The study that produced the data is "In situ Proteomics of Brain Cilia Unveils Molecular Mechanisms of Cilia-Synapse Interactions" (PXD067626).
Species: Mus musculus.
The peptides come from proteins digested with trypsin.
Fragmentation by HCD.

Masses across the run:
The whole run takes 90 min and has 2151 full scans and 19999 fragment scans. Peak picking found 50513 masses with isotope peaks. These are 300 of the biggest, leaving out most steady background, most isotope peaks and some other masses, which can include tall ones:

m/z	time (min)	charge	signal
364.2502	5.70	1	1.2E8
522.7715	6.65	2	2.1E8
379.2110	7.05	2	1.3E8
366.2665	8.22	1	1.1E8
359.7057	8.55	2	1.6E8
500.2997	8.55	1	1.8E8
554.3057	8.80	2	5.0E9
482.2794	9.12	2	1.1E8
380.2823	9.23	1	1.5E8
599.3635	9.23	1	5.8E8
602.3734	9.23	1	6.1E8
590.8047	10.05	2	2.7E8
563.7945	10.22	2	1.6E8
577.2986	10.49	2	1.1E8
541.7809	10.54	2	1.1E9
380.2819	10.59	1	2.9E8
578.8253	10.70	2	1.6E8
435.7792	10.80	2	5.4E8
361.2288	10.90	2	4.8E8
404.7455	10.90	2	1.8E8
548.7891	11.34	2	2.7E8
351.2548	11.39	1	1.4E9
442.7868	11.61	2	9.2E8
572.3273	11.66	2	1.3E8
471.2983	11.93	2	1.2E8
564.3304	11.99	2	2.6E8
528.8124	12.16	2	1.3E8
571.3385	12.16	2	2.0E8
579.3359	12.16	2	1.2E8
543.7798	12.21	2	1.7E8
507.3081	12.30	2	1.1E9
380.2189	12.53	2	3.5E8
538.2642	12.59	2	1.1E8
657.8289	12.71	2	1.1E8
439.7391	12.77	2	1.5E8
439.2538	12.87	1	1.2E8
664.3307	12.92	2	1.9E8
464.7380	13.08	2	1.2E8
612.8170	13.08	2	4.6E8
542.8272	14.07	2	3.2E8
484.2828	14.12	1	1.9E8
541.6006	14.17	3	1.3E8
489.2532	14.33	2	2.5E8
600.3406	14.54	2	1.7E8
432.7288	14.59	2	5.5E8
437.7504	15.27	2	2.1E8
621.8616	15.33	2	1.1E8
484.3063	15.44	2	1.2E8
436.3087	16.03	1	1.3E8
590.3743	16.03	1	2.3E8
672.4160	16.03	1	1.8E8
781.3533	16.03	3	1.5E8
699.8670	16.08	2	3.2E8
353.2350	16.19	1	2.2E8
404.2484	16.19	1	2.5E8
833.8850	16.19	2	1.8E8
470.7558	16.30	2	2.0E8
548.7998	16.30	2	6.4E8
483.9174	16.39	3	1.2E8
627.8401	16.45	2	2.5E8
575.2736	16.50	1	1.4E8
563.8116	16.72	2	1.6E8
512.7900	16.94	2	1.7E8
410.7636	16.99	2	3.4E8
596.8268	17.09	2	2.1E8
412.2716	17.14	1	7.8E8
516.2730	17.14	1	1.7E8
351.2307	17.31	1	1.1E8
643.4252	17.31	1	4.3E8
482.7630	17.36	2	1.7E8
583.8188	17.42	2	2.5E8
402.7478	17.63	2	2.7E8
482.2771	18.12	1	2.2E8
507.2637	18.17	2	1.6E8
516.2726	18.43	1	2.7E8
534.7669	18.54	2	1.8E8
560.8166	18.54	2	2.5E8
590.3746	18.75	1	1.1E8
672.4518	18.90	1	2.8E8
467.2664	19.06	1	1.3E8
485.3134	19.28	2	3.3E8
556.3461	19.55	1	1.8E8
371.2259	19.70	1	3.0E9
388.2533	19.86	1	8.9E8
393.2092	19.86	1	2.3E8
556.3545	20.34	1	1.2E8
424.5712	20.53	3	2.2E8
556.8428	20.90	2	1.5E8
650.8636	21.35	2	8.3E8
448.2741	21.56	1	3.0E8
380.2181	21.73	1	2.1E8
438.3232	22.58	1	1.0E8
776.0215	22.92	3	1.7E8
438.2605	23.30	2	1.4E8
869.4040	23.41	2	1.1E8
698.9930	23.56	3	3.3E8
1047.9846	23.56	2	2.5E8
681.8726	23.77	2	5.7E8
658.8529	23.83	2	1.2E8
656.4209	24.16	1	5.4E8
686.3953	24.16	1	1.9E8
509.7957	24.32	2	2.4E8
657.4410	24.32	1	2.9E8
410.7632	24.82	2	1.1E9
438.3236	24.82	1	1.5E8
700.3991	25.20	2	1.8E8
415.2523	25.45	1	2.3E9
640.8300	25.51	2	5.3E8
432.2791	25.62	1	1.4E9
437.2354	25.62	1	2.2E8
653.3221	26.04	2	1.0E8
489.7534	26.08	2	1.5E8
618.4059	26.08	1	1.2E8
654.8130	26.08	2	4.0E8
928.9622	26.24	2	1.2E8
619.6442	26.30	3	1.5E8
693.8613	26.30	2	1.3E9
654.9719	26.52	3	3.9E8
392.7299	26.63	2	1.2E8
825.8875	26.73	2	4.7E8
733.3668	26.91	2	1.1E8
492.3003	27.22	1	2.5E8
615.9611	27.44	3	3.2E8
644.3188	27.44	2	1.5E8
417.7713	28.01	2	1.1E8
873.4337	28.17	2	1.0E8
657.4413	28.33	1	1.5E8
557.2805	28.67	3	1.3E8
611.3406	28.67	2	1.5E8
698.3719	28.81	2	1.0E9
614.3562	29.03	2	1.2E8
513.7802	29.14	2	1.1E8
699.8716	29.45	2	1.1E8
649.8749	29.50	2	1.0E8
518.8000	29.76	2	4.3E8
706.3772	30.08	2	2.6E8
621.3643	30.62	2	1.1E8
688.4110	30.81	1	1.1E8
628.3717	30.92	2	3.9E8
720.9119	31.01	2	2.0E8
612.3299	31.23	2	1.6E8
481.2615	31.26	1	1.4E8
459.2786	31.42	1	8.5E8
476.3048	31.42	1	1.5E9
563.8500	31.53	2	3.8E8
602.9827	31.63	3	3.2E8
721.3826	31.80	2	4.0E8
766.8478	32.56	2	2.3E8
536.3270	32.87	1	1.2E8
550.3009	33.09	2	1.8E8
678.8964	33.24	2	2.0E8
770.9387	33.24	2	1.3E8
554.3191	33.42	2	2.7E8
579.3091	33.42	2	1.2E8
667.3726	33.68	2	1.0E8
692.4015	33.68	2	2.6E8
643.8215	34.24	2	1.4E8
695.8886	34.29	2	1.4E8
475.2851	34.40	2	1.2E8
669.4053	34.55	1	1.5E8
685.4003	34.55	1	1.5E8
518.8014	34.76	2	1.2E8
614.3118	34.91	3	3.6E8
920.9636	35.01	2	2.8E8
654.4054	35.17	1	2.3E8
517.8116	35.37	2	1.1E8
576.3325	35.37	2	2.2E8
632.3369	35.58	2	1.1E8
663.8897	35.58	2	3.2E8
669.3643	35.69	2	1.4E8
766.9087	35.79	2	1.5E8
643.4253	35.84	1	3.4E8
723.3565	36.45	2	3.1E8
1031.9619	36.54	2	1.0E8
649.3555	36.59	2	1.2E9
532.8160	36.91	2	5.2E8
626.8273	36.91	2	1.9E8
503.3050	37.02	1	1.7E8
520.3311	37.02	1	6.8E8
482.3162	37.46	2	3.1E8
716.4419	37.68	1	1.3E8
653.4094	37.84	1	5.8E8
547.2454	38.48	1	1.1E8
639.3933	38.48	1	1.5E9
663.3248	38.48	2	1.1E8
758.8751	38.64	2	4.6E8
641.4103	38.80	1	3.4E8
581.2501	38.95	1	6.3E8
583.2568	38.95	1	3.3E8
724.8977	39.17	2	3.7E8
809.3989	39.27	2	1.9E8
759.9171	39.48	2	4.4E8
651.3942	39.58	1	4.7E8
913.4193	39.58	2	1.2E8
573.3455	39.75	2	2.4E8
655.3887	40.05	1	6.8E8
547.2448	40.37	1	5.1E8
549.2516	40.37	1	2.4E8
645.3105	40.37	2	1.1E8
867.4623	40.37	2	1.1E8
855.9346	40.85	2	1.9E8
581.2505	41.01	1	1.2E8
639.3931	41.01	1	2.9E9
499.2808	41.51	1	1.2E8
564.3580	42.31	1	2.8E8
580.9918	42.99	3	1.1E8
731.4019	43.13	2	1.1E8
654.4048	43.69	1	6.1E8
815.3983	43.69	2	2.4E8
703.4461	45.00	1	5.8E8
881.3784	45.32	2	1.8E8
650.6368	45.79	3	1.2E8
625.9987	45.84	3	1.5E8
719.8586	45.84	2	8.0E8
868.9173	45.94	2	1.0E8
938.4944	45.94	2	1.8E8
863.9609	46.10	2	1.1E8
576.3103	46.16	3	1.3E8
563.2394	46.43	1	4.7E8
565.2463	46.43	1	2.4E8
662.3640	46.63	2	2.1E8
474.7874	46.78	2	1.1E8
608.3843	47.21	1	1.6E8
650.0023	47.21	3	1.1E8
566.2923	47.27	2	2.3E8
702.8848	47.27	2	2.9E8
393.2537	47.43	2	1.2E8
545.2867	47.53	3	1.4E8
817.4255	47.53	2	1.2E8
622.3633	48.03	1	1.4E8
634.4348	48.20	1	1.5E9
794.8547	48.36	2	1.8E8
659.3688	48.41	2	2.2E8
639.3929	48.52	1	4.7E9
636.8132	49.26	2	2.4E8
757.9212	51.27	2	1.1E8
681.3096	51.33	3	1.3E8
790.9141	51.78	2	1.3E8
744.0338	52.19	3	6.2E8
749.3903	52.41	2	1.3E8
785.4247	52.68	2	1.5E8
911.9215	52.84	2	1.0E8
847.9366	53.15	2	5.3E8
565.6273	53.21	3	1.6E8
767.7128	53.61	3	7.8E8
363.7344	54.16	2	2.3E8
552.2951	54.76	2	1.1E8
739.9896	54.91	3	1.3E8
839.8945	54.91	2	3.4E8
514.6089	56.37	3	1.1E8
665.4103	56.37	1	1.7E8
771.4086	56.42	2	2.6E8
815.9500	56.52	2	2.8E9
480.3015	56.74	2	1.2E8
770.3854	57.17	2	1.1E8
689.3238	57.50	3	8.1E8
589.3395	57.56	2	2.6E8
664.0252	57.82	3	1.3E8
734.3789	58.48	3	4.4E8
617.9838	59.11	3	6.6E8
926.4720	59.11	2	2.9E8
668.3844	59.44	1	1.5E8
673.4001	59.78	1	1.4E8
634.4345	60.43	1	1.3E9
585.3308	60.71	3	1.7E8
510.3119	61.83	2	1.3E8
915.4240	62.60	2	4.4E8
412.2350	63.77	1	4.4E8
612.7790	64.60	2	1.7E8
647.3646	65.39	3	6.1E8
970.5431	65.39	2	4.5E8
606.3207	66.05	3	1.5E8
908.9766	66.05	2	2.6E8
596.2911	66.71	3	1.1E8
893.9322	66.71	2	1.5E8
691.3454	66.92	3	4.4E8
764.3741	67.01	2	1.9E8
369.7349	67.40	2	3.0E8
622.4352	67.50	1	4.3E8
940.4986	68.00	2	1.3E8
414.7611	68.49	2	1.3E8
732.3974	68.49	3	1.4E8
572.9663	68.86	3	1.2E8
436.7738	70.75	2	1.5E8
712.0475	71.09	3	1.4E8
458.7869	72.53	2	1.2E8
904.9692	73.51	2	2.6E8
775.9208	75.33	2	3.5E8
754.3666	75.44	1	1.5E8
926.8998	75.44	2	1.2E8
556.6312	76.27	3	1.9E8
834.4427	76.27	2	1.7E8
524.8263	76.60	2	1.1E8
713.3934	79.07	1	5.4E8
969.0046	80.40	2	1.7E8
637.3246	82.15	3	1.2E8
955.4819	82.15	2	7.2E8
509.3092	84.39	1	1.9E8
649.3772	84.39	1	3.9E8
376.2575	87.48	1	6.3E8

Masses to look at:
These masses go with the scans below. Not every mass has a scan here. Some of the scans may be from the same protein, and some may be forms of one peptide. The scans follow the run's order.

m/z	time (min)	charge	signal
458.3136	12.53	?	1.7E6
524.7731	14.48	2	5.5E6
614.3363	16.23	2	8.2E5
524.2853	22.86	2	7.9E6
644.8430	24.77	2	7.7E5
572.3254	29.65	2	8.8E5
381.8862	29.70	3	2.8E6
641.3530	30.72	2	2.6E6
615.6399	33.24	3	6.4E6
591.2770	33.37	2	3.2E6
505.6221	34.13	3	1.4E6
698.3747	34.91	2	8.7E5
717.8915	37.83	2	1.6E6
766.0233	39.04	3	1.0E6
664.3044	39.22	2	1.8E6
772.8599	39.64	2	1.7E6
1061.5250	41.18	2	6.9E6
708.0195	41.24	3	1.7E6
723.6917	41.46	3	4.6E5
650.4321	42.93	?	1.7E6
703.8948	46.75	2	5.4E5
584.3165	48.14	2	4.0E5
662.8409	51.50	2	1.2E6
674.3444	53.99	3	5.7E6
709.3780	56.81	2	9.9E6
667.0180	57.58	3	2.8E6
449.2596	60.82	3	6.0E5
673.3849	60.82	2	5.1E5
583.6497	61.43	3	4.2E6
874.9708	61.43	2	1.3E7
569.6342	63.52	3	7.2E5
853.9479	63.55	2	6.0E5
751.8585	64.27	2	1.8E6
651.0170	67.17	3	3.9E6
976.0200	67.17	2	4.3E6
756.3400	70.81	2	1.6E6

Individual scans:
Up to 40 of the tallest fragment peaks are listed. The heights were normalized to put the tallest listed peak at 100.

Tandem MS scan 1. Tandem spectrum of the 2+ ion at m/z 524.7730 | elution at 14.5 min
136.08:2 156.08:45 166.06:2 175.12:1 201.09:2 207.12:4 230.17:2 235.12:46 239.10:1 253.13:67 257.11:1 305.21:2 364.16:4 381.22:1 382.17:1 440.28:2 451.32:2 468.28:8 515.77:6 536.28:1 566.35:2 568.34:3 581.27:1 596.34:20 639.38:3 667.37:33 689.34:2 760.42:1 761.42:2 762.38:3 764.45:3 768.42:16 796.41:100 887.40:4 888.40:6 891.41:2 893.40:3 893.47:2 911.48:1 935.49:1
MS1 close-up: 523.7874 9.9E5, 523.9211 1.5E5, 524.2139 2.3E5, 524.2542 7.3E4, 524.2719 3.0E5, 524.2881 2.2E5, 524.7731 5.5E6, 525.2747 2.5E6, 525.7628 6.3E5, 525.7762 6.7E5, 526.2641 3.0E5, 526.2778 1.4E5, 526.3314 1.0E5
Matches:
1. (+304.21)-YGAAEPH - 0.95
Protein: NEDD8-activating enzyme E1 regulatory subunit (Nae1, Q8VBW6) (or a close relative)
Interpreted peaks: 156.08 y1; 253.13 y2; 382.17 y3; 581.27 y6; 468.28 b1; 596.34 b3; 667.37 b4; 796.41 b5; 893.47 b6; 235.12 y2-18; 364.16 y3-18; 440.28 a1; 568.34 a3; 639.38 a4; 768.42 a5; 515.77 parent-18^2; 201.09 int(AE); 136.08 imm(Y); 305.21 tag ion

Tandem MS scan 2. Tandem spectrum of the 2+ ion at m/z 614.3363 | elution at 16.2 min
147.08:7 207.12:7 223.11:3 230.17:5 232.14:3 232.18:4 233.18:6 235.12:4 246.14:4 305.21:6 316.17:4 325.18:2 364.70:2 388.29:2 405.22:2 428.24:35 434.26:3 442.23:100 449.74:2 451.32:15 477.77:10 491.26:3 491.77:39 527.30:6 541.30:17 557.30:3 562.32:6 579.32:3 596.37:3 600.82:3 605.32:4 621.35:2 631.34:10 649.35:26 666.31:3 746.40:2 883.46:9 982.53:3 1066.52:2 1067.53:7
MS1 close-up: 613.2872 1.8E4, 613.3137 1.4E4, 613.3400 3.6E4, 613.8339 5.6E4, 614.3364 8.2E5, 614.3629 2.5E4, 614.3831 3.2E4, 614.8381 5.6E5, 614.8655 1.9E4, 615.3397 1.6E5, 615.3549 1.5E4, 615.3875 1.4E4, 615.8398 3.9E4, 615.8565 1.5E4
Matches:
1. (+304.21)-EQSPHVVQ - 0.99
Protein: FRY like transcription coactivator (Fryl, F8VQ05)
Interpreted peaks: 147.08 y1; 246.14 y2; 579.32 y5; 434.26 b1; 562.32 b2; 649.35 b3; 746.40 b4; 883.46 b5; 442.23 b5^2; 982.53 b6; 491.77 b6^2; 541.30 b7^2; 631.34 b3-18; 621.35 a3; 207.12 int(PH-28); 235.12 int(PH); 305.21 tag ion

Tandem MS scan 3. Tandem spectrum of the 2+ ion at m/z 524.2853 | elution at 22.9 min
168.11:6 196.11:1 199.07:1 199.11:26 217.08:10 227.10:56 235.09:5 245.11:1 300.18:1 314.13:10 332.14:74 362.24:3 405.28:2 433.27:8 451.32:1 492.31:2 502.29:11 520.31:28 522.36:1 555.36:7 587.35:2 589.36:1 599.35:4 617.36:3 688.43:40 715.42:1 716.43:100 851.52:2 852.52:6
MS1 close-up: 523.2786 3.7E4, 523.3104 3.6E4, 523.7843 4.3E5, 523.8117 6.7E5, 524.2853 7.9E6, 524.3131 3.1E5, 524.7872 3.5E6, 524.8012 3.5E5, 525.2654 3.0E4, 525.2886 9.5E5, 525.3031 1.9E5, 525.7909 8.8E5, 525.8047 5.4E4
Matches:
1. (+304.21)-GASPVPES - 0.99
Protein: Clathrin coat assembly protein AP180 (Snap91, Q61548)
Interpreted peaks: 235.09 y2; 332.14 y3; 362.24 b1; 433.27 b2; 520.31 b3; 617.36 b4; 716.43 b5; 217.08 y2-18; 314.13 y3-18; 502.29 b3-18; 599.35 b4-18; 405.28 a2; 492.31 a3; 589.36 a4; 688.43 a5; 199.11 int(PE-28); 227.10 int(PE)

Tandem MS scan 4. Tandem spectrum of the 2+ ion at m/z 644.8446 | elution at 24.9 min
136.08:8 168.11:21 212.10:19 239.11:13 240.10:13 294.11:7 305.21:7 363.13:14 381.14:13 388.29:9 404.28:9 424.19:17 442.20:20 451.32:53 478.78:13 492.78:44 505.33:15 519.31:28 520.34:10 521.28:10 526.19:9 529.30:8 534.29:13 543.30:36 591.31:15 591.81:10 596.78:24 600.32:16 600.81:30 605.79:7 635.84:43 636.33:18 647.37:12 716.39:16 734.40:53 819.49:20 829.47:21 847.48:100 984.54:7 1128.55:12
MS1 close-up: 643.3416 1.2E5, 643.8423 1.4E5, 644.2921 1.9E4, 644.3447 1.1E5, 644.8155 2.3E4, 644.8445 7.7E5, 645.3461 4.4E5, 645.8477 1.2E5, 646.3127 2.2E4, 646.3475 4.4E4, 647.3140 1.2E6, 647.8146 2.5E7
Matches:
1. (+304.21)-VDQSLHTNA - 0.99
Protein: Neurolysin, mitochondrial (Nln, Q91YP2)
Interpreted peaks: 442.20 y4; 404.28 b1; 519.31 b2; 647.37 b3; 734.40 b4; 847.48 b5; 984.54 b6; 492.78 b6^2; 543.30 b7^2; 600.32 b8^2; 424.19 y4-18; 716.39 b4-18; 829.47 b5-18; 534.29 b7-18^2; 591.31 b8-18^2; 591.81 b8-17^2; 819.49 a5; 635.84 parent-18^2; 636.33 parent-17^2; 239.11 int(HT); 305.21 tag ion

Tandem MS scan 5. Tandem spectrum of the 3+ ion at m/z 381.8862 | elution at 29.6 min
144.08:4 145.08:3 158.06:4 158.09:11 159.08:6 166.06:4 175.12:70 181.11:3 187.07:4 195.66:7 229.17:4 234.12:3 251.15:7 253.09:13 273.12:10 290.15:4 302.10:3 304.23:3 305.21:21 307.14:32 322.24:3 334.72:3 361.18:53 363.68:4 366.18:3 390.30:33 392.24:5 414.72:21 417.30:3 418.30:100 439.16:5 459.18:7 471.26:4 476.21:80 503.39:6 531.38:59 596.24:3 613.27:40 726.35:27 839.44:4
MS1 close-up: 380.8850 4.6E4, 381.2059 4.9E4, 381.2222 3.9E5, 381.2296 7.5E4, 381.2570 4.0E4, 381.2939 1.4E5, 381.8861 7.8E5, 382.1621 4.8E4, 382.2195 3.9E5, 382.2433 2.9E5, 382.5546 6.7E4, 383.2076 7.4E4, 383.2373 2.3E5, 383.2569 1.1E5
Matches:
1. (+304.21)-ILHDADR - 0.99
Protein: Phosphatidylinositol 4-kinase alpha (Pi4ka, E9Q3L2)
Interpreted peaks: 175.12 y1; 290.15 y2; 361.18 y3; 476.21 y4; 613.27 y5; 307.14 y5^2; 726.35 y6; 363.68 y6^2; 418.30 b1; 531.38 b2; 334.72 b3^2; 392.24 b4^2; 158.09 y1-17; 273.12 y2-17; 459.18 y4-17; 596.24 y5-17; 390.30 a1; 503.39 a2; 159.08 int(DA-28); 187.07 int(DA); 251.15 int(LH); 253.09 int(HD); 302.10 int(DAD); 366.18 int(LHD); 439.16 int(HDAD); 305.21 tag ion

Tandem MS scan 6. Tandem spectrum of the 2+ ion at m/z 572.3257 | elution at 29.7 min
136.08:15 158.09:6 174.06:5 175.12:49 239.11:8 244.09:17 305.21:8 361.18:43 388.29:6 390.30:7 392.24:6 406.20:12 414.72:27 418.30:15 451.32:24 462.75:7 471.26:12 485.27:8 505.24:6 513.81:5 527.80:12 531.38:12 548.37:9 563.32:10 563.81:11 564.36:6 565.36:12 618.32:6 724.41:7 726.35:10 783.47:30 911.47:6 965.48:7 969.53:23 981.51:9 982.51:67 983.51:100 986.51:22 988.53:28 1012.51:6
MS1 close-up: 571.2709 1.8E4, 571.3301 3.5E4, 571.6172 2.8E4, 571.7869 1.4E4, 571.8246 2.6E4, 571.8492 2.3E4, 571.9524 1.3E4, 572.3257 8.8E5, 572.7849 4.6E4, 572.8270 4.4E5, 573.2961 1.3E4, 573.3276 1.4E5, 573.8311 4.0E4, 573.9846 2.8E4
Same neutral mass as scan 5, at another charge and at about the same time. Recurring here: that scan's b1, b2, b4^2, y1, y3 and y6.
Matches:
1. (+304.21)-ILHDADR - 0.80
Protein: Phosphatidylinositol 4-kinase alpha (Pi4ka, E9Q3L2), if the peptide is right
Interpreted peaks: 175.12 y1; 361.18 y3; 726.35 y6; 418.30 b1; 531.38 b2; 783.47 b4; 392.24 b4^2; 969.53 b6; 485.27 b6^2; 158.09 y1-17; 390.30 a1; 563.32 parent-18^2; 563.81 parent-17^2; 305.21 tag ion

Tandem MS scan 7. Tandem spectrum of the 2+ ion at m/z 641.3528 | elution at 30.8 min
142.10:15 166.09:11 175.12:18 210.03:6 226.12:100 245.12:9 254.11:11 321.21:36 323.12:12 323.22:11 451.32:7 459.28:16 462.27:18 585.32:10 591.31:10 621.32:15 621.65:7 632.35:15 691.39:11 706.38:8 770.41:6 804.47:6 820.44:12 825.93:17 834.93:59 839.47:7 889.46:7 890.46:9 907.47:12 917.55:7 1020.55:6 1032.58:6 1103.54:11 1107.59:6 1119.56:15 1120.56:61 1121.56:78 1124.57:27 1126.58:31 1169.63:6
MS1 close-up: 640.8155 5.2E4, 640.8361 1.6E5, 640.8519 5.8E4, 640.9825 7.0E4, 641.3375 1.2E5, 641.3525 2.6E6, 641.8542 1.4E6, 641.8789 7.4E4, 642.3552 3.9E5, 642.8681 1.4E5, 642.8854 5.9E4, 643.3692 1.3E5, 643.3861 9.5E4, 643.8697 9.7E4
Matches:
1. (+304.21)-SLGEESLSR - 0.99
Protein: 1-phosphatidylinositol 4,5-bisphosphate phosphodiesterase beta-3 (Plcb3, P51432)
Interpreted peaks: 175.12 y1; 462.27 y4; 591.31 y5; 890.46 y8; 691.39 b4; 820.44 b5; 907.47 b6; 1020.55 b7; 1107.59 b8; 245.12 y2-17; 889.46 b6-18; 632.35 parent-18^2

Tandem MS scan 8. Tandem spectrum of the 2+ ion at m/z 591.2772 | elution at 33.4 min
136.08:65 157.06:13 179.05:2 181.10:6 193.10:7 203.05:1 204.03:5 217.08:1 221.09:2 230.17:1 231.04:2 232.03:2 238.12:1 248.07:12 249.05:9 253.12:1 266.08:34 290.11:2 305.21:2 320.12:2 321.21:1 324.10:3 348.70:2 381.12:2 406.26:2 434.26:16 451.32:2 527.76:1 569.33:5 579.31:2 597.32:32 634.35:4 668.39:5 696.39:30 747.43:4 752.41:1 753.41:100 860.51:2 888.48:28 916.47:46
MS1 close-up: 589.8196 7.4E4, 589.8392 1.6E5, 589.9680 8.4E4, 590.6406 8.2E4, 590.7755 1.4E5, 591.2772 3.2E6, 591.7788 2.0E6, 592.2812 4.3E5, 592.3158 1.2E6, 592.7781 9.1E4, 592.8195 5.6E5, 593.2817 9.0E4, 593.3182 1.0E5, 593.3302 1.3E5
Matches:
1. (+304.21)-EYVGYC(+57.02)S - 0.95
Protein: Mitochondrial chaperone BCS1 (Bcs1l, Q9CZP5)
Interpreted peaks: 266.08 y2; 434.26 b1; 597.32 b2; 696.39 b3; 753.41 b4; 916.47 b5; 248.07 y2-18; 579.31 b2-18; 406.26 a1; 569.33 a2; 668.39 a3; 888.48 a5; 193.10 int(GY-28); 221.09 int(GY); 324.10 int(YC(+57.02)); 381.12 int(GYC(+57.02)); 136.08 imm(Y); 305.21 tag ion

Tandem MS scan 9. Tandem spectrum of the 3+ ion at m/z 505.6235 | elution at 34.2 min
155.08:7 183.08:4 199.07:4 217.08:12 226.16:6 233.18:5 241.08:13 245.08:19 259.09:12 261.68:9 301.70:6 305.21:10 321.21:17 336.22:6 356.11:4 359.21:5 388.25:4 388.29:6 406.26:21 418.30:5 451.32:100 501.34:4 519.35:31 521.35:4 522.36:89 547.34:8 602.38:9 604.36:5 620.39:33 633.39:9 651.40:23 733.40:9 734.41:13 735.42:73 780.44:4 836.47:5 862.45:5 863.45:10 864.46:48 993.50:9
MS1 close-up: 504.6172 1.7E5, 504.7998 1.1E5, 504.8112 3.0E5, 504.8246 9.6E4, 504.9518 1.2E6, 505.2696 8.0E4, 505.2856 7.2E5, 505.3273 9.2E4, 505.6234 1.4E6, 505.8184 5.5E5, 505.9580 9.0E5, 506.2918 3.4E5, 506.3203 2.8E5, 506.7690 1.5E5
Matches:
1. (+304.21)-TLTDEEAK(+304.21) - 0.99
Protein: FRY like transcription coactivator (Fryl, F8VQ05)
Interpreted peaks: 451.32 y1; 226.16 y1^2; 522.36 y2; 261.68 y2^2; 651.40 y3; 780.44 y4; 406.26 b1; 519.35 b2; 620.39 b3; 735.42 b4; 864.46 b5; 993.50 b6; 633.39 y3-18; 501.34 b2-18; 602.38 b3-18; 836.47 a5; 199.07 int(TD-18); 217.08 int(TD); 241.08 int(EE-18); 245.08 int(DE); 259.09 int(EE); 305.21 tag ion

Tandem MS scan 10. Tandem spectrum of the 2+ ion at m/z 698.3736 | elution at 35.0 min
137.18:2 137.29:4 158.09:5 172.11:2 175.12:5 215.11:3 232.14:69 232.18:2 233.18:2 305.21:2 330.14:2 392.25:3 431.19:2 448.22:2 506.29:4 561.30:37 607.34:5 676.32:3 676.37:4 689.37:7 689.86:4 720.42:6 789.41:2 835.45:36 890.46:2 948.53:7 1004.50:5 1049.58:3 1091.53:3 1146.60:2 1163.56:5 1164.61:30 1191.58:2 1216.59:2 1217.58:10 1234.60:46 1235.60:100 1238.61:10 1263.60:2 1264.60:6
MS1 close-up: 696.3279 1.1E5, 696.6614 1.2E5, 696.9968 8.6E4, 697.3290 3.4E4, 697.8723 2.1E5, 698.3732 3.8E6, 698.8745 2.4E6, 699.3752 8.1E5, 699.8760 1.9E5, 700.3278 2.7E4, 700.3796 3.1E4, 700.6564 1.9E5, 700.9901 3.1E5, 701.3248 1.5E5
Matches:
1. (+304.21)-SNTLDITDGR - 0.99
Protein: FRY like transcription coactivator (Fryl, F8VQ05)
Interpreted peaks: 175.12 y1; 232.14 y2; 448.22 y4; 561.30 y5; 789.41 y7; 890.46 y8; 1004.50 y9; 392.25 b1; 506.29 b2; 607.34 b3; 720.42 b4; 835.45 b5; 948.53 b6; 1049.58 b7; 1164.61 b8; 158.09 y1-17; 215.11 y2-17; 330.14 y3-17; 431.19 y4-17; 1146.60 b8-18; 689.37 parent-18^2; 689.86 parent-17^2; 305.21 tag ion

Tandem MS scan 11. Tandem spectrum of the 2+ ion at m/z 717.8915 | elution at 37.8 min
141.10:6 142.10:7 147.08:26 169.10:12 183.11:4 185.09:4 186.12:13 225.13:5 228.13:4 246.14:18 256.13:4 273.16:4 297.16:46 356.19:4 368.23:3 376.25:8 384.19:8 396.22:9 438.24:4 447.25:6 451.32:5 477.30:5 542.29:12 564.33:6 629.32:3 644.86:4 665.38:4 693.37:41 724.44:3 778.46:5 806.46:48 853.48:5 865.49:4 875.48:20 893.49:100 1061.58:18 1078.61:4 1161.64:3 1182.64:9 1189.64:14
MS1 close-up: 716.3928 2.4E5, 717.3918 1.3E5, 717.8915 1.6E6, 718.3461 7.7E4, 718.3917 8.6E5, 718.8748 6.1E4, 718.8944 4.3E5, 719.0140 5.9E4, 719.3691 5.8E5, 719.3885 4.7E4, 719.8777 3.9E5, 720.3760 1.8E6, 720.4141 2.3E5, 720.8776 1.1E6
Matches:
1. (+304.21)-ATSEISPAQVQ - 0.99
Protein: Mitochondrial chaperone BCS1 (Bcs1l, Q9CZP5)
Interpreted peaks: 147.08 y1; 246.14 y2; 542.29 y5; 629.32 y6; 376.25 b1; 477.30 b2; 564.33 b3; 693.37 b4; 806.46 b5; 893.49 b6; 1061.58 b8; 1189.64 b9; 228.13 y2-18; 356.19 y3-18; 875.48 b6-18; 665.38 a4; 778.46 a5; 865.49 a6; 1161.64 a9; 141.10 int(PA-28); 169.10 int(PA); 185.09 int(SP); 256.13 int(SPA); 297.16 int(PAQ); 384.19 int(SPAQ); 396.22 int(PAQV)

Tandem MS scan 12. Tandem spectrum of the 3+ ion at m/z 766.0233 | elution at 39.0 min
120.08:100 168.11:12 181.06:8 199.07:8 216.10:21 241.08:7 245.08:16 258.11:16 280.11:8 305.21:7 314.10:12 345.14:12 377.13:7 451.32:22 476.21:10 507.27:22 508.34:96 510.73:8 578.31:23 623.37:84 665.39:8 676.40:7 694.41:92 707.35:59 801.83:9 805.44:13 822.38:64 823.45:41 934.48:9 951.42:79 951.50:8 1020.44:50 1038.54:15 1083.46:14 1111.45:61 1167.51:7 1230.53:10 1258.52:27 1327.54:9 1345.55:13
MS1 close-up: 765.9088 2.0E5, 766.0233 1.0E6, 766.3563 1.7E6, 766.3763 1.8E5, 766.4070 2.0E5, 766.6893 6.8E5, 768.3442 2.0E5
Matches:
1. (+304.21)-SDAEDEC(+57.02)FSQEADGK(+304.21) - 0.99
Protein: Phosphatidylinositol 4-kinase alpha (Pi4ka, E9Q3L2)
Interpreted peaks: 451.32 y1; 508.34 y2; 623.37 y3; 694.41 y4; 823.45 y5; 951.50 y6; 1038.54 y7; 507.27 b2; 578.31 b3; 707.35 b4; 822.38 b5; 951.42 b6; 1111.45 b7; 1258.52 b8; 1345.55 b9; 676.40 y4-18; 805.44 y5-18; 934.48 y6-17; 1327.54 b9-18; 1083.46 a7; 1230.53 a8; 216.10 int(SQ); 245.08 int(ED); 258.11 int(QE); 345.14 int(SQE); 120.08 imm(F); 305.21 tag ion

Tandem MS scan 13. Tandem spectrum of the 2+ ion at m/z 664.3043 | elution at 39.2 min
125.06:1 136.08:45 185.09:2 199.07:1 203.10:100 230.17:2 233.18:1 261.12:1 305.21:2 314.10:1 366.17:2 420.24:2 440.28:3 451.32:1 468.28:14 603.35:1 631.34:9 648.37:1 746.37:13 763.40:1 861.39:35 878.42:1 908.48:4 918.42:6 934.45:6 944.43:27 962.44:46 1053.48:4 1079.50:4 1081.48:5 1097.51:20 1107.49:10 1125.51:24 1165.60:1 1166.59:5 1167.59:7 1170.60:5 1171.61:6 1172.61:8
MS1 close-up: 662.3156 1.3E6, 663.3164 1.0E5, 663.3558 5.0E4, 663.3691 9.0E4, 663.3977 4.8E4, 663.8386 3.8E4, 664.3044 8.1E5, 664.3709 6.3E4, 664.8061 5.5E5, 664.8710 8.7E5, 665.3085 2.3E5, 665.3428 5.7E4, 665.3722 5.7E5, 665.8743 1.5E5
Matches:
1. (+304.21)-YYDDTYPS - 0.99
Protein: Coatomer subunit zeta-1 (Copz1, P61924)
Interpreted peaks: 203.10 y2; 366.17 y3; 468.28 b1; 631.34 b2; 746.37 b3; 861.39 b4; 962.44 b5; 1125.51 b6; 185.09 y2-18; 944.43 b5-18; 1107.49 b6-18; 440.28 a1; 603.35 a2; 934.45 a5; 1097.51 a6; 261.12 int(YP); 136.08 imm(Y); 305.21 tag ion

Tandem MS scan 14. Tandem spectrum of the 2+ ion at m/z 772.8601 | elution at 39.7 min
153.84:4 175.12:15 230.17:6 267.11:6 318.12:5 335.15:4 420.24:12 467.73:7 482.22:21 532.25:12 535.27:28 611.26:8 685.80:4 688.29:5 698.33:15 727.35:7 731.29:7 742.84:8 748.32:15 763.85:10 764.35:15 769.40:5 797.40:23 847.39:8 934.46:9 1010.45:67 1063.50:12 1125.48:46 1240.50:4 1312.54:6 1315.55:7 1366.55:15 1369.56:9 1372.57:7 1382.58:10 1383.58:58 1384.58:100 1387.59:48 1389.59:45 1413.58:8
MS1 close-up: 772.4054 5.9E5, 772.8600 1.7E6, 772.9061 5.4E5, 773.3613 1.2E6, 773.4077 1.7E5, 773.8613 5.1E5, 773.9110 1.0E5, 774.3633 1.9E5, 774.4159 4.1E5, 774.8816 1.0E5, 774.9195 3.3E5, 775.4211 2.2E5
Matches:
1. (+304.21)-DDYVHEFC(+57.02)R - 0.99
Protein: NEDD8-activating enzyme E1 regulatory subunit (Nae1, Q8VBW6)
Interpreted peaks: 175.12 y1; 335.15 y2; 482.22 y3; 611.26 y4; 748.32 y5; 847.39 y6; 1010.45 y7; 1125.48 y8; 420.24 b1; 535.27 b2; 698.33 b3; 797.40 b4; 934.46 b5; 467.73 b5^2; 1063.50 b6; 532.25 b6^2; 685.80 b8^2; 318.12 y2-17; 731.29 y5-17; 769.40 a4; 763.85 parent-18^2; 764.35 parent-17^2; 267.11 int(HE)

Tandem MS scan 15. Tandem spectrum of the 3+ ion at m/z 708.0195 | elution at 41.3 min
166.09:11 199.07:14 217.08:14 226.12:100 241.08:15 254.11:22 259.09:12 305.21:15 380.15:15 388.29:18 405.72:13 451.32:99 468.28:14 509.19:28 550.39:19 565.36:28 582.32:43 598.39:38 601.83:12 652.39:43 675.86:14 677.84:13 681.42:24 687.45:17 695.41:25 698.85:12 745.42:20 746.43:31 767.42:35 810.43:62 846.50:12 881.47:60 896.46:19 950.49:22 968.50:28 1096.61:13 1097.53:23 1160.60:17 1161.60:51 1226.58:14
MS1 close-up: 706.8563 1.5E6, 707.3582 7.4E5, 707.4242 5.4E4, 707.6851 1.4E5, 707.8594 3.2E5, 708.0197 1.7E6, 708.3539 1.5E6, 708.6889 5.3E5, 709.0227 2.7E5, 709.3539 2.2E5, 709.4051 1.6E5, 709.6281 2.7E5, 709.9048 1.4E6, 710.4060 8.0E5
Matches:
1. (+304.21)-YNLDASEEEDSNK(+304.21) - 0.99
Protein: Zinc finger Ran-binding domain-containing protein 2 (Zranb2, Q9R020)
Interpreted peaks: 451.32 y1; 565.36 y2; 652.39 y3; 767.42 y4; 896.46 y5; 468.28 b1; 582.32 b2; 695.41 b3; 810.43 b4; 881.47 b5; 968.50 b6; 1226.58 b8; 950.49 b6-18; 199.07 int(SE-18); 217.08 int(SE); 241.08 int(EE-18); 259.09 int(EE); 305.21 tag ion

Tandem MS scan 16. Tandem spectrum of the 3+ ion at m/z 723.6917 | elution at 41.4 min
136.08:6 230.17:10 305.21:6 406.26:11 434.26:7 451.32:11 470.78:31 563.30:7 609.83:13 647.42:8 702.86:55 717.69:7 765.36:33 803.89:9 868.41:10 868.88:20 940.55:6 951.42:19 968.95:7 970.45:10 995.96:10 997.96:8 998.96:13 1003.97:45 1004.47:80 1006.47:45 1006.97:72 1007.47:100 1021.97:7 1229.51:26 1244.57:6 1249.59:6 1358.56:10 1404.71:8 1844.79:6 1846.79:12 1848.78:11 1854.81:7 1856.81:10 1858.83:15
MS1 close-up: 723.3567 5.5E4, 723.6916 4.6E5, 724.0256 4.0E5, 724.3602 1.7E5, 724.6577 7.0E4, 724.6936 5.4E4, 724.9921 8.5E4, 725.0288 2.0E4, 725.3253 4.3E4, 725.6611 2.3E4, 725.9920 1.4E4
Matches:
1. (+304.21)-EESDGEYDEFGRK(+304.21) - 0.99
Protein: Zinc finger Ran-binding domain-containing protein 2 (Zranb2, Q9R020)
Interpreted peaks: 451.32 y1; 406.26 y4^2; 940.55 y5; 470.78 y5^2; 609.83 y7^2; 1404.71 y9; 702.86 y9^2; 803.89 y11^2; 868.41 y12^2; 434.26 b1; 563.30 b2; 765.36 b4; 951.42 b6; 1229.51 b8; 1358.56 b9; 647.42 y3-17; 717.69 parent-18^3; 136.08 imm(Y); 305.21 tag ion

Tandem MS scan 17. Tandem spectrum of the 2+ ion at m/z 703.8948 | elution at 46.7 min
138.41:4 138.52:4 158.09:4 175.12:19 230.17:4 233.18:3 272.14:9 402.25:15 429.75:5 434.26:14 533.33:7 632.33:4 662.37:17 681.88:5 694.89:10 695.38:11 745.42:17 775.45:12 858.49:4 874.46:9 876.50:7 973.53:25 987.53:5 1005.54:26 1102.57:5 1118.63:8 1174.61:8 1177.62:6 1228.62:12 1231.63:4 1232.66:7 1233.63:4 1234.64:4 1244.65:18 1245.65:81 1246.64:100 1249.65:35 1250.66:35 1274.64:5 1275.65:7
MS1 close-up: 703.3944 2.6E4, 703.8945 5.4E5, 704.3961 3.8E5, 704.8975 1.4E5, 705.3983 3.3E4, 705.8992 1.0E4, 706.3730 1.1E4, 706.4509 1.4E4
Matches:
1. (+304.21)-EVELTEINR - 0.99
Protein: 1-phosphatidylinositol 4,5-bisphosphate phosphodiesterase beta-3 (Plcb3, P51432)
Interpreted peaks: 175.12 y1; 402.25 y3; 632.33 y5; 745.42 y6; 874.46 y7; 973.53 y8; 434.26 b1; 533.33 b2; 662.37 b3; 775.45 b4; 876.50 b5; 1005.54 b6; 1118.63 b7; 1232.66 b8; 158.09 y1-17; 272.14 y2-17; 858.49 b5-18; 987.53 b6-18; 694.89 parent-18^2; 695.38 parent-17^2

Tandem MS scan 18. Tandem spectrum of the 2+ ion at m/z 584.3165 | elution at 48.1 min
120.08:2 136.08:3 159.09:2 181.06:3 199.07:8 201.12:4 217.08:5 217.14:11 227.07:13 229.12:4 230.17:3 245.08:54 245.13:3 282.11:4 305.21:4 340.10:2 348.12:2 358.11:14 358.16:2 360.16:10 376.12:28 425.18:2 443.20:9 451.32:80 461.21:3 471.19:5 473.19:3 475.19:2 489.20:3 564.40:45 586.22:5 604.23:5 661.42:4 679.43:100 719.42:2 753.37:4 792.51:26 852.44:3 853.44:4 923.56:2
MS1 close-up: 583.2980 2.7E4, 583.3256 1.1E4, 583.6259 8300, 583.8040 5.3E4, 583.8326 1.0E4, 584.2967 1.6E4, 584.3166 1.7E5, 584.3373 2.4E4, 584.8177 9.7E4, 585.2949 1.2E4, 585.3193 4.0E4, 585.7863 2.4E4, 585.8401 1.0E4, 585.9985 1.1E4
Matches:
1. EDMIDIK(+304.21) - 0.99
Protein: Ras-related protein Rab-6A (Rab6a, P35279)
Interpreted peaks: 451.32 y1; 564.40 y2; 679.43 y3; 792.51 y4; 923.56 y5; 245.08 b2; 376.12 b3; 489.20 b4; 604.23 b5; 661.42 y3-18; 227.07 b2-18; 358.11 b3-18; 471.19 b4-18; 586.22 b5-18; 217.08 a2; 348.12 a3; 461.21 a4; 201.12 int(ID-28); 217.14 int(MI-28); 229.12 int(ID); 245.13 int(MI); 360.16 int(DMI); 475.19 int(DMID); 305.21 tag ion

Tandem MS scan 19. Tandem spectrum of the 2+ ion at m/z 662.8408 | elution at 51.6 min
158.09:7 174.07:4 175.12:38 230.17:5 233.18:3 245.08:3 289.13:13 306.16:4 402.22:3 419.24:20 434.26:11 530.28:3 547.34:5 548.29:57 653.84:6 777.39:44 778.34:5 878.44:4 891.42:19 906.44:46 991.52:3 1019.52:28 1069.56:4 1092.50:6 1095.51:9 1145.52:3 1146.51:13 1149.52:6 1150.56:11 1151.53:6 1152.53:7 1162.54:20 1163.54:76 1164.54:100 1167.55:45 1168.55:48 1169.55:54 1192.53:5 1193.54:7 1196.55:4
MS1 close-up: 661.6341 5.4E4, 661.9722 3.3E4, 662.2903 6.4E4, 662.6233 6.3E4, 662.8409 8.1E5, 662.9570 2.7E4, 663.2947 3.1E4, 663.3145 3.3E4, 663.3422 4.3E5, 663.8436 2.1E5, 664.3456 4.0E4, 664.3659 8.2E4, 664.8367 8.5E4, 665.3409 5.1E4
Matches:
1. (+304.21)-ELDDELMR - 0.99
Protein: Ketimine reductase mu-crystallin (Crym, O54983)
Interpreted peaks: 175.12 y1; 306.16 y2; 419.24 y3; 548.29 y4; 778.34 y6; 891.42 y7; 434.26 b1; 547.34 b2; 777.39 b4; 906.44 b5; 1019.52 b6; 1150.56 b7; 158.09 y1-17; 289.13 y2-17; 402.22 y3-17; 530.28 y4-18; 878.44 a5; 991.52 a6; 653.84 parent-18^2; 245.08 int(DE)

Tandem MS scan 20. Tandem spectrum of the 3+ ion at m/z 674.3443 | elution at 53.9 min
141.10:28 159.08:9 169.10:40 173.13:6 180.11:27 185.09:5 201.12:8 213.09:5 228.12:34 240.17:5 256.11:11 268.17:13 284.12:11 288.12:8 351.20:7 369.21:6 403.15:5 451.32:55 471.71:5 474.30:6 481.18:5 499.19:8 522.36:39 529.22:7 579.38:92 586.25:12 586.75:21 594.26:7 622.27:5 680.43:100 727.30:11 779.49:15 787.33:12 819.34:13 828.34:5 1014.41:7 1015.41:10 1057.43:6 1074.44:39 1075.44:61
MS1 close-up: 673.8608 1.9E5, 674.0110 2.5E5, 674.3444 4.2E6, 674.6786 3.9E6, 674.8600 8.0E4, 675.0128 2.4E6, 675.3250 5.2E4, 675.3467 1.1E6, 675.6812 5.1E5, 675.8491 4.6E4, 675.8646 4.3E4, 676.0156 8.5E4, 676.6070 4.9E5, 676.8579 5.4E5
Matches: unidentified

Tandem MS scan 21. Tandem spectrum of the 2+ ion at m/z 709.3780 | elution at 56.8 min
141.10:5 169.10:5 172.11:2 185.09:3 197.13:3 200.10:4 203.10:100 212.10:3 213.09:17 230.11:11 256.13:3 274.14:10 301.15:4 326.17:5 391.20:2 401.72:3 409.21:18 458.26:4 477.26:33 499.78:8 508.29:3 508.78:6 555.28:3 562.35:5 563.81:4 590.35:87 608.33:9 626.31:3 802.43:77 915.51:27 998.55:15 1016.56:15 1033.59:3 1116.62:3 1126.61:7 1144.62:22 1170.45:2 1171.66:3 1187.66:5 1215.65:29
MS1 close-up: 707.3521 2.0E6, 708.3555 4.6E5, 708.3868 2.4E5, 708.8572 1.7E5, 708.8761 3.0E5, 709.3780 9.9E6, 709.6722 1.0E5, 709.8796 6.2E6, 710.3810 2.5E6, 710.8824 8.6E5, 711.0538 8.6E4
Matches:
1. (+304.21)-GDIPDLTQAPS - 0.99
Protein: Clathrin coat assembly protein AP180 (Snap91, Q61548)
Interpreted peaks: 203.10 y2; 274.14 y3; 477.26 b2; 590.35 b3; 802.43 b5; 915.51 b6; 1016.56 b7; 1144.62 b8; 1215.65 b9; 185.09 y2-18; 256.13 y3-18; 998.55 b7-18; 1126.61 b8-18; 562.35 a3; 1116.62 a8; 1187.66 a9; 141.10 int(AP-28); 169.10 int(AP); 172.11 int(QA-28); 200.10 int(QA); 212.10 int(TQ-18); 213.09 int(PD); 230.11 int(TQ); 301.15 int(TQA); 326.17 int(DIP); 555.28 int(PDLTQ); 626.31 int(PDLTQA)

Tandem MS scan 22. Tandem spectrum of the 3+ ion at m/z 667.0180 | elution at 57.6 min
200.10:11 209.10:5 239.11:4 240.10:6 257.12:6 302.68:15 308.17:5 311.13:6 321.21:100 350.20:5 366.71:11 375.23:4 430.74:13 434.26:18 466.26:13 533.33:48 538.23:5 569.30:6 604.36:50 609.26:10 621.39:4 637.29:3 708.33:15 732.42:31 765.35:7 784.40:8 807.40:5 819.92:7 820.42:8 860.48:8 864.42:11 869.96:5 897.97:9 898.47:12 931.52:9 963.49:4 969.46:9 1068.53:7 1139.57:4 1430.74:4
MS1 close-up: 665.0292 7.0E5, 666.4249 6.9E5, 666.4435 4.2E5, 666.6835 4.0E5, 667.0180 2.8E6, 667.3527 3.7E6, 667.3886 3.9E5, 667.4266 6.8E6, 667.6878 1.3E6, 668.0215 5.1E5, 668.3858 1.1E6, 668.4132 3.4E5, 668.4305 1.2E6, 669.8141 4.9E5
Matches:
1. (+304.21)-EVAQQAVDADVHAVGVS - 0.99
Protein: Methylmalonyl-CoA mutase, mitochondrial (Mmut, P16332)
Interpreted peaks: 569.30 y6; 969.46 y10; 1068.53 y11; 1139.57 y12; 434.26 b1; 533.33 b2; 604.36 b3; 732.42 b4; 860.48 b5; 931.52 b6; 1430.74 b11; 784.40 b12^2; 819.92 b13^2; 897.97 b15^2; 200.10 int(AQ); 209.10 int(HA); 257.12 int(QQ); 308.17 int(VHA); 820.42 b13^2 13C; 898.47 b15^2 13C

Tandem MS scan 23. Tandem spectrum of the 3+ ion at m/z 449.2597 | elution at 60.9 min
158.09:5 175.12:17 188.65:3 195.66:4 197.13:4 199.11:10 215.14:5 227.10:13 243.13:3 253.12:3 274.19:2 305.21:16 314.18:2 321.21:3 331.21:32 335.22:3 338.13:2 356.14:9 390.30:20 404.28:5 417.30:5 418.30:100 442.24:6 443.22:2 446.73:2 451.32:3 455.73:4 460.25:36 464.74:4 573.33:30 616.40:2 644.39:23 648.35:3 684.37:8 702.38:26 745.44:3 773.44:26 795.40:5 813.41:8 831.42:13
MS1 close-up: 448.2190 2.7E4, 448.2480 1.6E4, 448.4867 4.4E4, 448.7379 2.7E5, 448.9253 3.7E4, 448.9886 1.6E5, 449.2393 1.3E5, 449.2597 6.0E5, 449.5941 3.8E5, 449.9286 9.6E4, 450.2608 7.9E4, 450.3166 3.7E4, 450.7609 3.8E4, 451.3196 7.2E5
Matches:
1. (+304.21)-IPEELEGVR - 0.99
Protein: Phosphatidylinositol 4-kinase alpha (Pi4ka, E9Q3L2)
Interpreted peaks: 175.12 y1; 274.19 y2; 331.21 y3; 460.25 y4; 573.33 y5; 702.38 y6; 831.42 y7; 464.74 y8^2; 418.30 b1; 644.39 b3; 773.44 b4; 158.09 y1-17; 314.18 y3-17; 442.24 y4-18; 443.22 y4-17; 684.37 y6-18; 813.41 y7-18; 455.73 y8-18^2; 390.30 a1; 616.40 a3; 745.44 a4; 199.11 int(PE-28); 215.14 int(EL-28); 227.10 int(PE); 243.13 int(EL); 338.13 int(PEE-18); 356.14 int(PEE); 305.21 tag ion

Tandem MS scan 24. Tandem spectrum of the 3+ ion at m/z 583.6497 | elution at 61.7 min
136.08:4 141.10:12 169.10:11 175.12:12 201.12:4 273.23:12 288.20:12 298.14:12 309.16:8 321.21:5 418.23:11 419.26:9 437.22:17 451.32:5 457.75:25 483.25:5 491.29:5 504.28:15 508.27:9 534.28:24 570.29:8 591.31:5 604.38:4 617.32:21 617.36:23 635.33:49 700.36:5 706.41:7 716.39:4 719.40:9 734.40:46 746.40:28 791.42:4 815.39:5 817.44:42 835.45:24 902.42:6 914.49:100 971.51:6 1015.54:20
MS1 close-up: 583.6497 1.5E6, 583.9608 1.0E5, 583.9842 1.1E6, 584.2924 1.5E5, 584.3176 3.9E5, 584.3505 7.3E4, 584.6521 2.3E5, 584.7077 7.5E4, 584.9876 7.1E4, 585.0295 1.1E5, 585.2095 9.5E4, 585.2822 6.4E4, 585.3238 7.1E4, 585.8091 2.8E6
Matches:
1. (+304.21)-NDTVTPAELSELR - 0.99
Protein: Phosphatidylinositol 4-kinase alpha (Pi4ka, E9Q3L2)
Interpreted peaks: 175.12 y1; 288.20 y2; 504.28 y4; 617.36 y5; 746.40 y6; 817.44 y7; 914.49 y8; 457.75 y8^2; 1015.54 y9; 508.27 y9^2; 419.26 b1; 534.28 b2; 635.33 b3; 734.40 b4; 835.45 b5; 617.32 b3-18; 716.39 b4-18; 706.41 a4; 141.10 int(PA-28); 169.10 int(PA); 201.12 int(TV); 298.14 int(PAE)

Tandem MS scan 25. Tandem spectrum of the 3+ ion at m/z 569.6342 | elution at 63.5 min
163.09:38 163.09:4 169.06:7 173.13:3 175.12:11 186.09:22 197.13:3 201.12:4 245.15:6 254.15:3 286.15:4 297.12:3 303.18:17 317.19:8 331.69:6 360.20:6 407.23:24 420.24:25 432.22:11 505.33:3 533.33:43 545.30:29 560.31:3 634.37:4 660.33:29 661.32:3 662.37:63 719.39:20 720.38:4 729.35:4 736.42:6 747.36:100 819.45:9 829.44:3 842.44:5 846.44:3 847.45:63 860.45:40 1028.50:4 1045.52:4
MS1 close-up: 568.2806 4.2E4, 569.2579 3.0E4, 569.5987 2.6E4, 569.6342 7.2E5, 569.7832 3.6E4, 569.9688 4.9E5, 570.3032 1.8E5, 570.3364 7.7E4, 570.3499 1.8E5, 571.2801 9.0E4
Matches:
1. (+304.21)-DLEGQLSDLEQR - 0.99
Protein: Homer protein homolog 1 (Homer1, Q9Z2Y3)
Interpreted peaks: 175.12 y1; 303.18 y2; 432.22 y3; 545.30 y4; 660.33 y5; 747.36 y6; 860.45 y7; 1045.52 y9; 420.24 b1; 533.33 b2; 662.37 b3; 719.39 b4; 847.45 b5; 286.15 y2-17; 729.35 y6-18; 842.44 y7-18; 1028.50 y9-17; 829.44 b5-18; 505.33 a2; 634.37 a3; 819.45 a5; 173.13 int(LS-28); 186.09 int(GQ); 201.12 int(LS)

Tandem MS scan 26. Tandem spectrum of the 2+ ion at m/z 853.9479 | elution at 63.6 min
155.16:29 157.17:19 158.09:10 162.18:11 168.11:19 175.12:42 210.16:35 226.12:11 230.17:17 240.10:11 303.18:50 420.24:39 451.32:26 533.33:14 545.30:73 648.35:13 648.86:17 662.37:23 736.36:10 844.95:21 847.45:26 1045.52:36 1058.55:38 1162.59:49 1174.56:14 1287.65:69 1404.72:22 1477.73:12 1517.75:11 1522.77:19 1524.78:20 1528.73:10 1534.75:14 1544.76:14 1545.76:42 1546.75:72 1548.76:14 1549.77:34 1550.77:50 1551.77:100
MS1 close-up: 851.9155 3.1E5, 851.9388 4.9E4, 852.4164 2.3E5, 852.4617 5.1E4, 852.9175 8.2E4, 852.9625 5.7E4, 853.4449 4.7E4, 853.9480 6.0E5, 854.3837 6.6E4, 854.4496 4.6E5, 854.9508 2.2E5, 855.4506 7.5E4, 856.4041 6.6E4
The same neutral mass as scan 25, at another charge and at about the same time. The peaks in common include that scan's b1, b2, b3, b5, y1, y2, y4 and y9.
Matches:
1. (+304.21)-DLEGQLSDLEQR - 0.99
Protein: Homer protein homolog 1 (Homer1, Q9Z2Y3)
Interpreted peaks: 175.12 y1; 303.18 y2; 545.30 y4; 1045.52 y9; 1174.56 y10; 1287.65 y11; 420.24 b1; 533.33 b2; 662.37 b3; 847.45 b5; 1162.59 b8; 1404.72 b10; 158.09 y1-17

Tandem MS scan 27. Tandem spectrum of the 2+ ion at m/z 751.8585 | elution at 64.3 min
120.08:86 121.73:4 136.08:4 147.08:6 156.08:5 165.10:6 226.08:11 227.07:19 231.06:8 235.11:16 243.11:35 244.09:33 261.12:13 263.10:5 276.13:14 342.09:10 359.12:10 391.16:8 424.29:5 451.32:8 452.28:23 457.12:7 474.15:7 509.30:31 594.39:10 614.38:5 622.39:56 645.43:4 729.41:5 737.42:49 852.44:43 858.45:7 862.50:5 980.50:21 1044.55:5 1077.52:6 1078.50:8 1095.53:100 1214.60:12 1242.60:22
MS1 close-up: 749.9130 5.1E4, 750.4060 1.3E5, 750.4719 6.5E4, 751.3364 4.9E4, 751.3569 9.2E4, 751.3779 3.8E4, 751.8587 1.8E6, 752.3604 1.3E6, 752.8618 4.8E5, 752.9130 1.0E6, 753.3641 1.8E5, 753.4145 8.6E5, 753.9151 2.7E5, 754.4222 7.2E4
Matches:
1. (+304.21)-FGIDDQDFQN - 0.99
Protein: Phosphatidylinositol 5-phosphate 4-kinase type-2 alpha (Pip4k2a, O70172)
Interpreted peaks: 261.12 y2; 452.28 b1; 509.30 b2; 622.39 b3; 737.42 b4; 852.44 b5; 980.50 b6; 1095.53 b7; 1242.60 b8; 243.11 y2-18; 244.09 y2-17; 391.16 y3-17; 1077.52 b7-18; 1078.50 b7-17; 424.29 a1; 594.39 a3; 1214.60 a8; 231.06 int(DD); 235.11 int(DF-28); 263.10 int(DF); 276.13 int(FQ); 359.12 int(DDQ); 474.15 int(DDQD); 120.08 imm(F)

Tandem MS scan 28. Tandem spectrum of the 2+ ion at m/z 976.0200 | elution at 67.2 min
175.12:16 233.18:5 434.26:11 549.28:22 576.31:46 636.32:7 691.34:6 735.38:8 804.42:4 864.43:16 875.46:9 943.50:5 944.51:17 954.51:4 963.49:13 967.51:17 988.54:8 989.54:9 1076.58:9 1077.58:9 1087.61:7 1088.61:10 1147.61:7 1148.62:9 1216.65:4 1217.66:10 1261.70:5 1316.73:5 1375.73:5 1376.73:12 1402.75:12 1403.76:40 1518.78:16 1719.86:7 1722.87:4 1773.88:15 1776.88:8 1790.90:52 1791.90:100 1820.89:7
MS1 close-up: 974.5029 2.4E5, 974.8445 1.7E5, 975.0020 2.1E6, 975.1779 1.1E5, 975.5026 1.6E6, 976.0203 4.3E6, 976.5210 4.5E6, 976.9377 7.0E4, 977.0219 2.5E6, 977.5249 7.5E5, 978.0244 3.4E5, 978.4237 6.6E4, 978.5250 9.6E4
Matches:
1. (+304.21)-EDSVEVLAIDNTSVR - 0.99
Protein: Methylmalonyl-CoA mutase, mitochondrial (Mmut, P16332)
Interpreted peaks: 175.12 y1; 576.31 y5; 691.34 y6; 804.42 y7; 875.46 y8; 988.54 y9; 1087.61 y10; 1216.65 y11; 1402.75 y13; 434.26 b1; 549.28 b2; 636.32 b3; 735.38 b4; 864.43 b5; 963.49 b6; 1076.58 b7; 1147.61 b8; 1375.73 b10; 967.51 parent-17^2; 989.54 y9 13C; 1077.58 b7 13C; 1148.62 b8 13C

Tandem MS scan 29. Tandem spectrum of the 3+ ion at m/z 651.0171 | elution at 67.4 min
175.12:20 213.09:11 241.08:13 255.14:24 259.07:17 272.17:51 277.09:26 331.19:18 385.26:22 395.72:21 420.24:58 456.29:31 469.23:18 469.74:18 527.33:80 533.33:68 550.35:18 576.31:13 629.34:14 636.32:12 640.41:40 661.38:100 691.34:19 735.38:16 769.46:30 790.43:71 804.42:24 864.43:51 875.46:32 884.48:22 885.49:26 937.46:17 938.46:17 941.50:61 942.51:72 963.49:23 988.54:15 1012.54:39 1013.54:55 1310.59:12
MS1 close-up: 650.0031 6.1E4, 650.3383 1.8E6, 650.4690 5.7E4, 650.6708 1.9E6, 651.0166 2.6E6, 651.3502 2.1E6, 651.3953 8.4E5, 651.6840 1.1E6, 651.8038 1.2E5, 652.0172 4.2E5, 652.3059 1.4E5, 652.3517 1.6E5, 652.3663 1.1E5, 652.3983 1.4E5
The same neutral mass as scan 28, at another charge and at about the same time. Shared peaks include scan 28's b5, b6, y1, y5, y6, y7, y8 and y9.
Matches:
1. (+304.21)-EDSVEVLAIDNTSVR - 0.95
Protein: Methylmalonyl-CoA mutase, mitochondrial (Mmut, P16332)
Interpreted peaks: 175.12 y1; 576.31 y5; 691.34 y6; 804.42 y7; 875.46 y8; 988.54 y9; 636.32 b3; 735.38 b4; 864.43 b5; 963.49 b6
Apparently also in the isolation window: (+304.21)-DLQEM(+15.99)AGDEIAALPR/3 at m/z 650.34, with 272.17 y2; 385.26 y3; 456.29 y4; 527.33 y5; 533.33 b2; 640.41 y6; 661.38 b3; 769.46 y7; 790.43 b4; 884.48 y8; 937.46 b5; 941.50 y9; 1012.54 y10

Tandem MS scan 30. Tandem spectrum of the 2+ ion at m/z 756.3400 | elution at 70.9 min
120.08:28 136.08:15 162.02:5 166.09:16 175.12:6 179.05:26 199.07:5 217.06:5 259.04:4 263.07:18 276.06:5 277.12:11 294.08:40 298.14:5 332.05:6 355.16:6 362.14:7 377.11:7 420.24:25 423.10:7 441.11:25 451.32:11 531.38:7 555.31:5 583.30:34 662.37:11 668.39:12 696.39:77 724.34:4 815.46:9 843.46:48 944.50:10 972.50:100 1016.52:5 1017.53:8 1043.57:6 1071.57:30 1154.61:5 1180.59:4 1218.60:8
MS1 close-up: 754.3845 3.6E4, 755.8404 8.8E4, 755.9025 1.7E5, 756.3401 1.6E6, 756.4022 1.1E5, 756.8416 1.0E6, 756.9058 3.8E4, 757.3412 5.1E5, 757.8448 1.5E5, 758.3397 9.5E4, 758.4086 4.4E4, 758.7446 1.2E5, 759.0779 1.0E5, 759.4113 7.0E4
Matches:
1. (+304.21)-DYIFEVM(+15.99)DC(+57.02) - 0.99
Protein: Synapsin-2 (Syn2, Q64332)
Interpreted peaks: 179.05 y1; 294.08 y2; 441.11 y3; 420.24 b1; 583.30 b2; 696.39 b3; 843.46 b4; 972.50 b5; 1071.57 b6; 1218.60 b7; 276.06 y2-18; 377.11 y3-64; 423.10 y3-18; 1154.61 b7-64; 555.31 a2; 668.39 a3; 815.46 a4; 944.50 a5; 1043.57 a6; 724.34 parent-64^2; 263.07 int(M(+15.99)D); 277.12 int(FE); 362.14 int(VM(+15.99)D); 120.08 imm(F); 136.08 imm(Y)

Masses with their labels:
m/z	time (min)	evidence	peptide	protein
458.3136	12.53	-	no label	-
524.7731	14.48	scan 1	(+304.21)-YGAAEPH	Nae1 (or a close relative)
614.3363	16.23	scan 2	(+304.21)-EQSPHVVQ	Fryl
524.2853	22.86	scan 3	(+304.21)-GASPVPES	Snap91
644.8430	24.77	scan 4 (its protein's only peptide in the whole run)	(+304.21)-VDQSLHTNA	Nln (rests on one peptide)
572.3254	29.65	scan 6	(+304.21)-ILHDADR (uncertain)	Pi4ka, if the peptide is right
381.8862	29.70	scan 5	(+304.21)-ILHDADR	Pi4ka
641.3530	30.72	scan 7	(+304.21)-SLGEESLSR	Plcb3
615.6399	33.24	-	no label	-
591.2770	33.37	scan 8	(+304.21)-EYVGYC(+57.02)S	Bcs1l
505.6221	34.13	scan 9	(+304.21)-TLTDEEAK(+304.21)	Fryl
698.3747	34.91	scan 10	(+304.21)-SNTLDITDGR	Fryl
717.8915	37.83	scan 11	(+304.21)-ATSEISPAQVQ	Bcs1l
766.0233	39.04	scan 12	(+304.21)-SDAEDEC(+57.02)FSQEADGK(+304.21)	Pi4ka
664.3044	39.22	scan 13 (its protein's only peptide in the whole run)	(+304.21)-YYDDTYPS	Copz1 (rests on one peptide)
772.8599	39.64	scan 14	(+304.21)-DDYVHEFC(+57.02)R	Nae1
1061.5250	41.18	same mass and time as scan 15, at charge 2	(+304.21)-YNLDASEEEDSNK(+304.21)	Zranb2
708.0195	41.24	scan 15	(+304.21)-YNLDASEEEDSNK(+304.21)	Zranb2
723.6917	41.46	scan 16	(+304.21)-EESDGEYDEFGRK(+304.21)	Zranb2
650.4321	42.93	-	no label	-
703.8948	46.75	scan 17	(+304.21)-EVELTEINR	Plcb3
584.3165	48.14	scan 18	EDMIDIK(+304.21)	Rab6a
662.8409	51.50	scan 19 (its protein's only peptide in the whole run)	(+304.21)-ELDDELMR	Crym (rests on one peptide)
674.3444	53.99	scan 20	no label	-
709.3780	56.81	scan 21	(+304.21)-GDIPDLTQAPS	Snap91
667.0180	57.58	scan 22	(+304.21)-EVAQQAVDADVHAVGVS	Mmut
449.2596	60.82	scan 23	(+304.21)-IPEELEGVR	Pi4ka
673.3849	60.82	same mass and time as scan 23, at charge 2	(+304.21)-IPEELEGVR	Pi4ka
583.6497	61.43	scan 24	(+304.21)-NDTVTPAELSELR	Pi4ka
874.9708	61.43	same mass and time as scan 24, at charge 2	(+304.21)-NDTVTPAELSELR	Pi4ka
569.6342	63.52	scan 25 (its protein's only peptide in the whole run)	(+304.21)-DLEGQLSDLEQR	Homer1 (rests on one peptide)
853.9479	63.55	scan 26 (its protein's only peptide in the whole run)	(+304.21)-DLEGQLSDLEQR	Homer1 (rests on one peptide)
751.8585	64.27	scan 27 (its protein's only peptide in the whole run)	(+304.21)-FGIDDQDFQN	Pip4k2a (rests on one peptide)
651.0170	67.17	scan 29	(+304.21)-EDSVEVLAIDNTSVR	Mmut
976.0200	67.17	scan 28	(+304.21)-EDSVEVLAIDNTSVR	Mmut
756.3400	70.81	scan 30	(+304.21)-DYIFEVM(+15.99)DC(+57.02)	Syn2

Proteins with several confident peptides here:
- Scans 1 and 14: 2 peptides of NEDD8-activating enzyme E1 regulatory subunit (Nae1, Q8VBW6). These scans cover residues 476-491 of its 534 residues. 1 of the peptides could also come from a close relative.
- Scans 2, 9 and 10: 3 peptides of FRY like transcription coactivator (Fryl, F8VQ05). These scans cover residues 210-217, 493-500 and 1958-1967 of its 3007 residues.
- Scans 3 and 21: 2 peptides of Clathrin coat assembly protein AP180 (Snap91, Q61548). These scans cover residues 262-272 and 598-605 of its 901 residues.
- Scans 5, 12, 23 and 24: 4 peptides of Phosphatidylinositol 4-kinase alpha (Pi4ka, E9Q3L2). These scans cover residues 222-230, 420-426, 856-868 and 1829-1843 of its 2105 residues. Scan 6 may belong here too.
- Scans 7 and 17: 2 peptides of 1-phosphatidylinositol 4,5-bisphosphate phosphodiesterase beta-3 (Plcb3, P51432). These scans cover residues 537-545 and 1118-1126 of its 1234 residues.
- Scans 8 and 11: 2 peptides of Mitochondrial chaperone BCS1 (Bcs1l, Q9CZP5). These scans cover residues 351-357 and 387-397 of its 418 residues.
- Scans 15 and 16: 2 peptides of Zinc finger Ran-binding domain-containing protein 2 (Zranb2, Q9R020). These scans cover residues 118-130 and 183-195 of its 330 residues.
- Scans 22, 28 and 29: 2 peptides of Methylmalonyl-CoA mutase, mitochondrial (Mmut, P16332). These scans cover residues 495-509 and 654-670 of its 748 residues.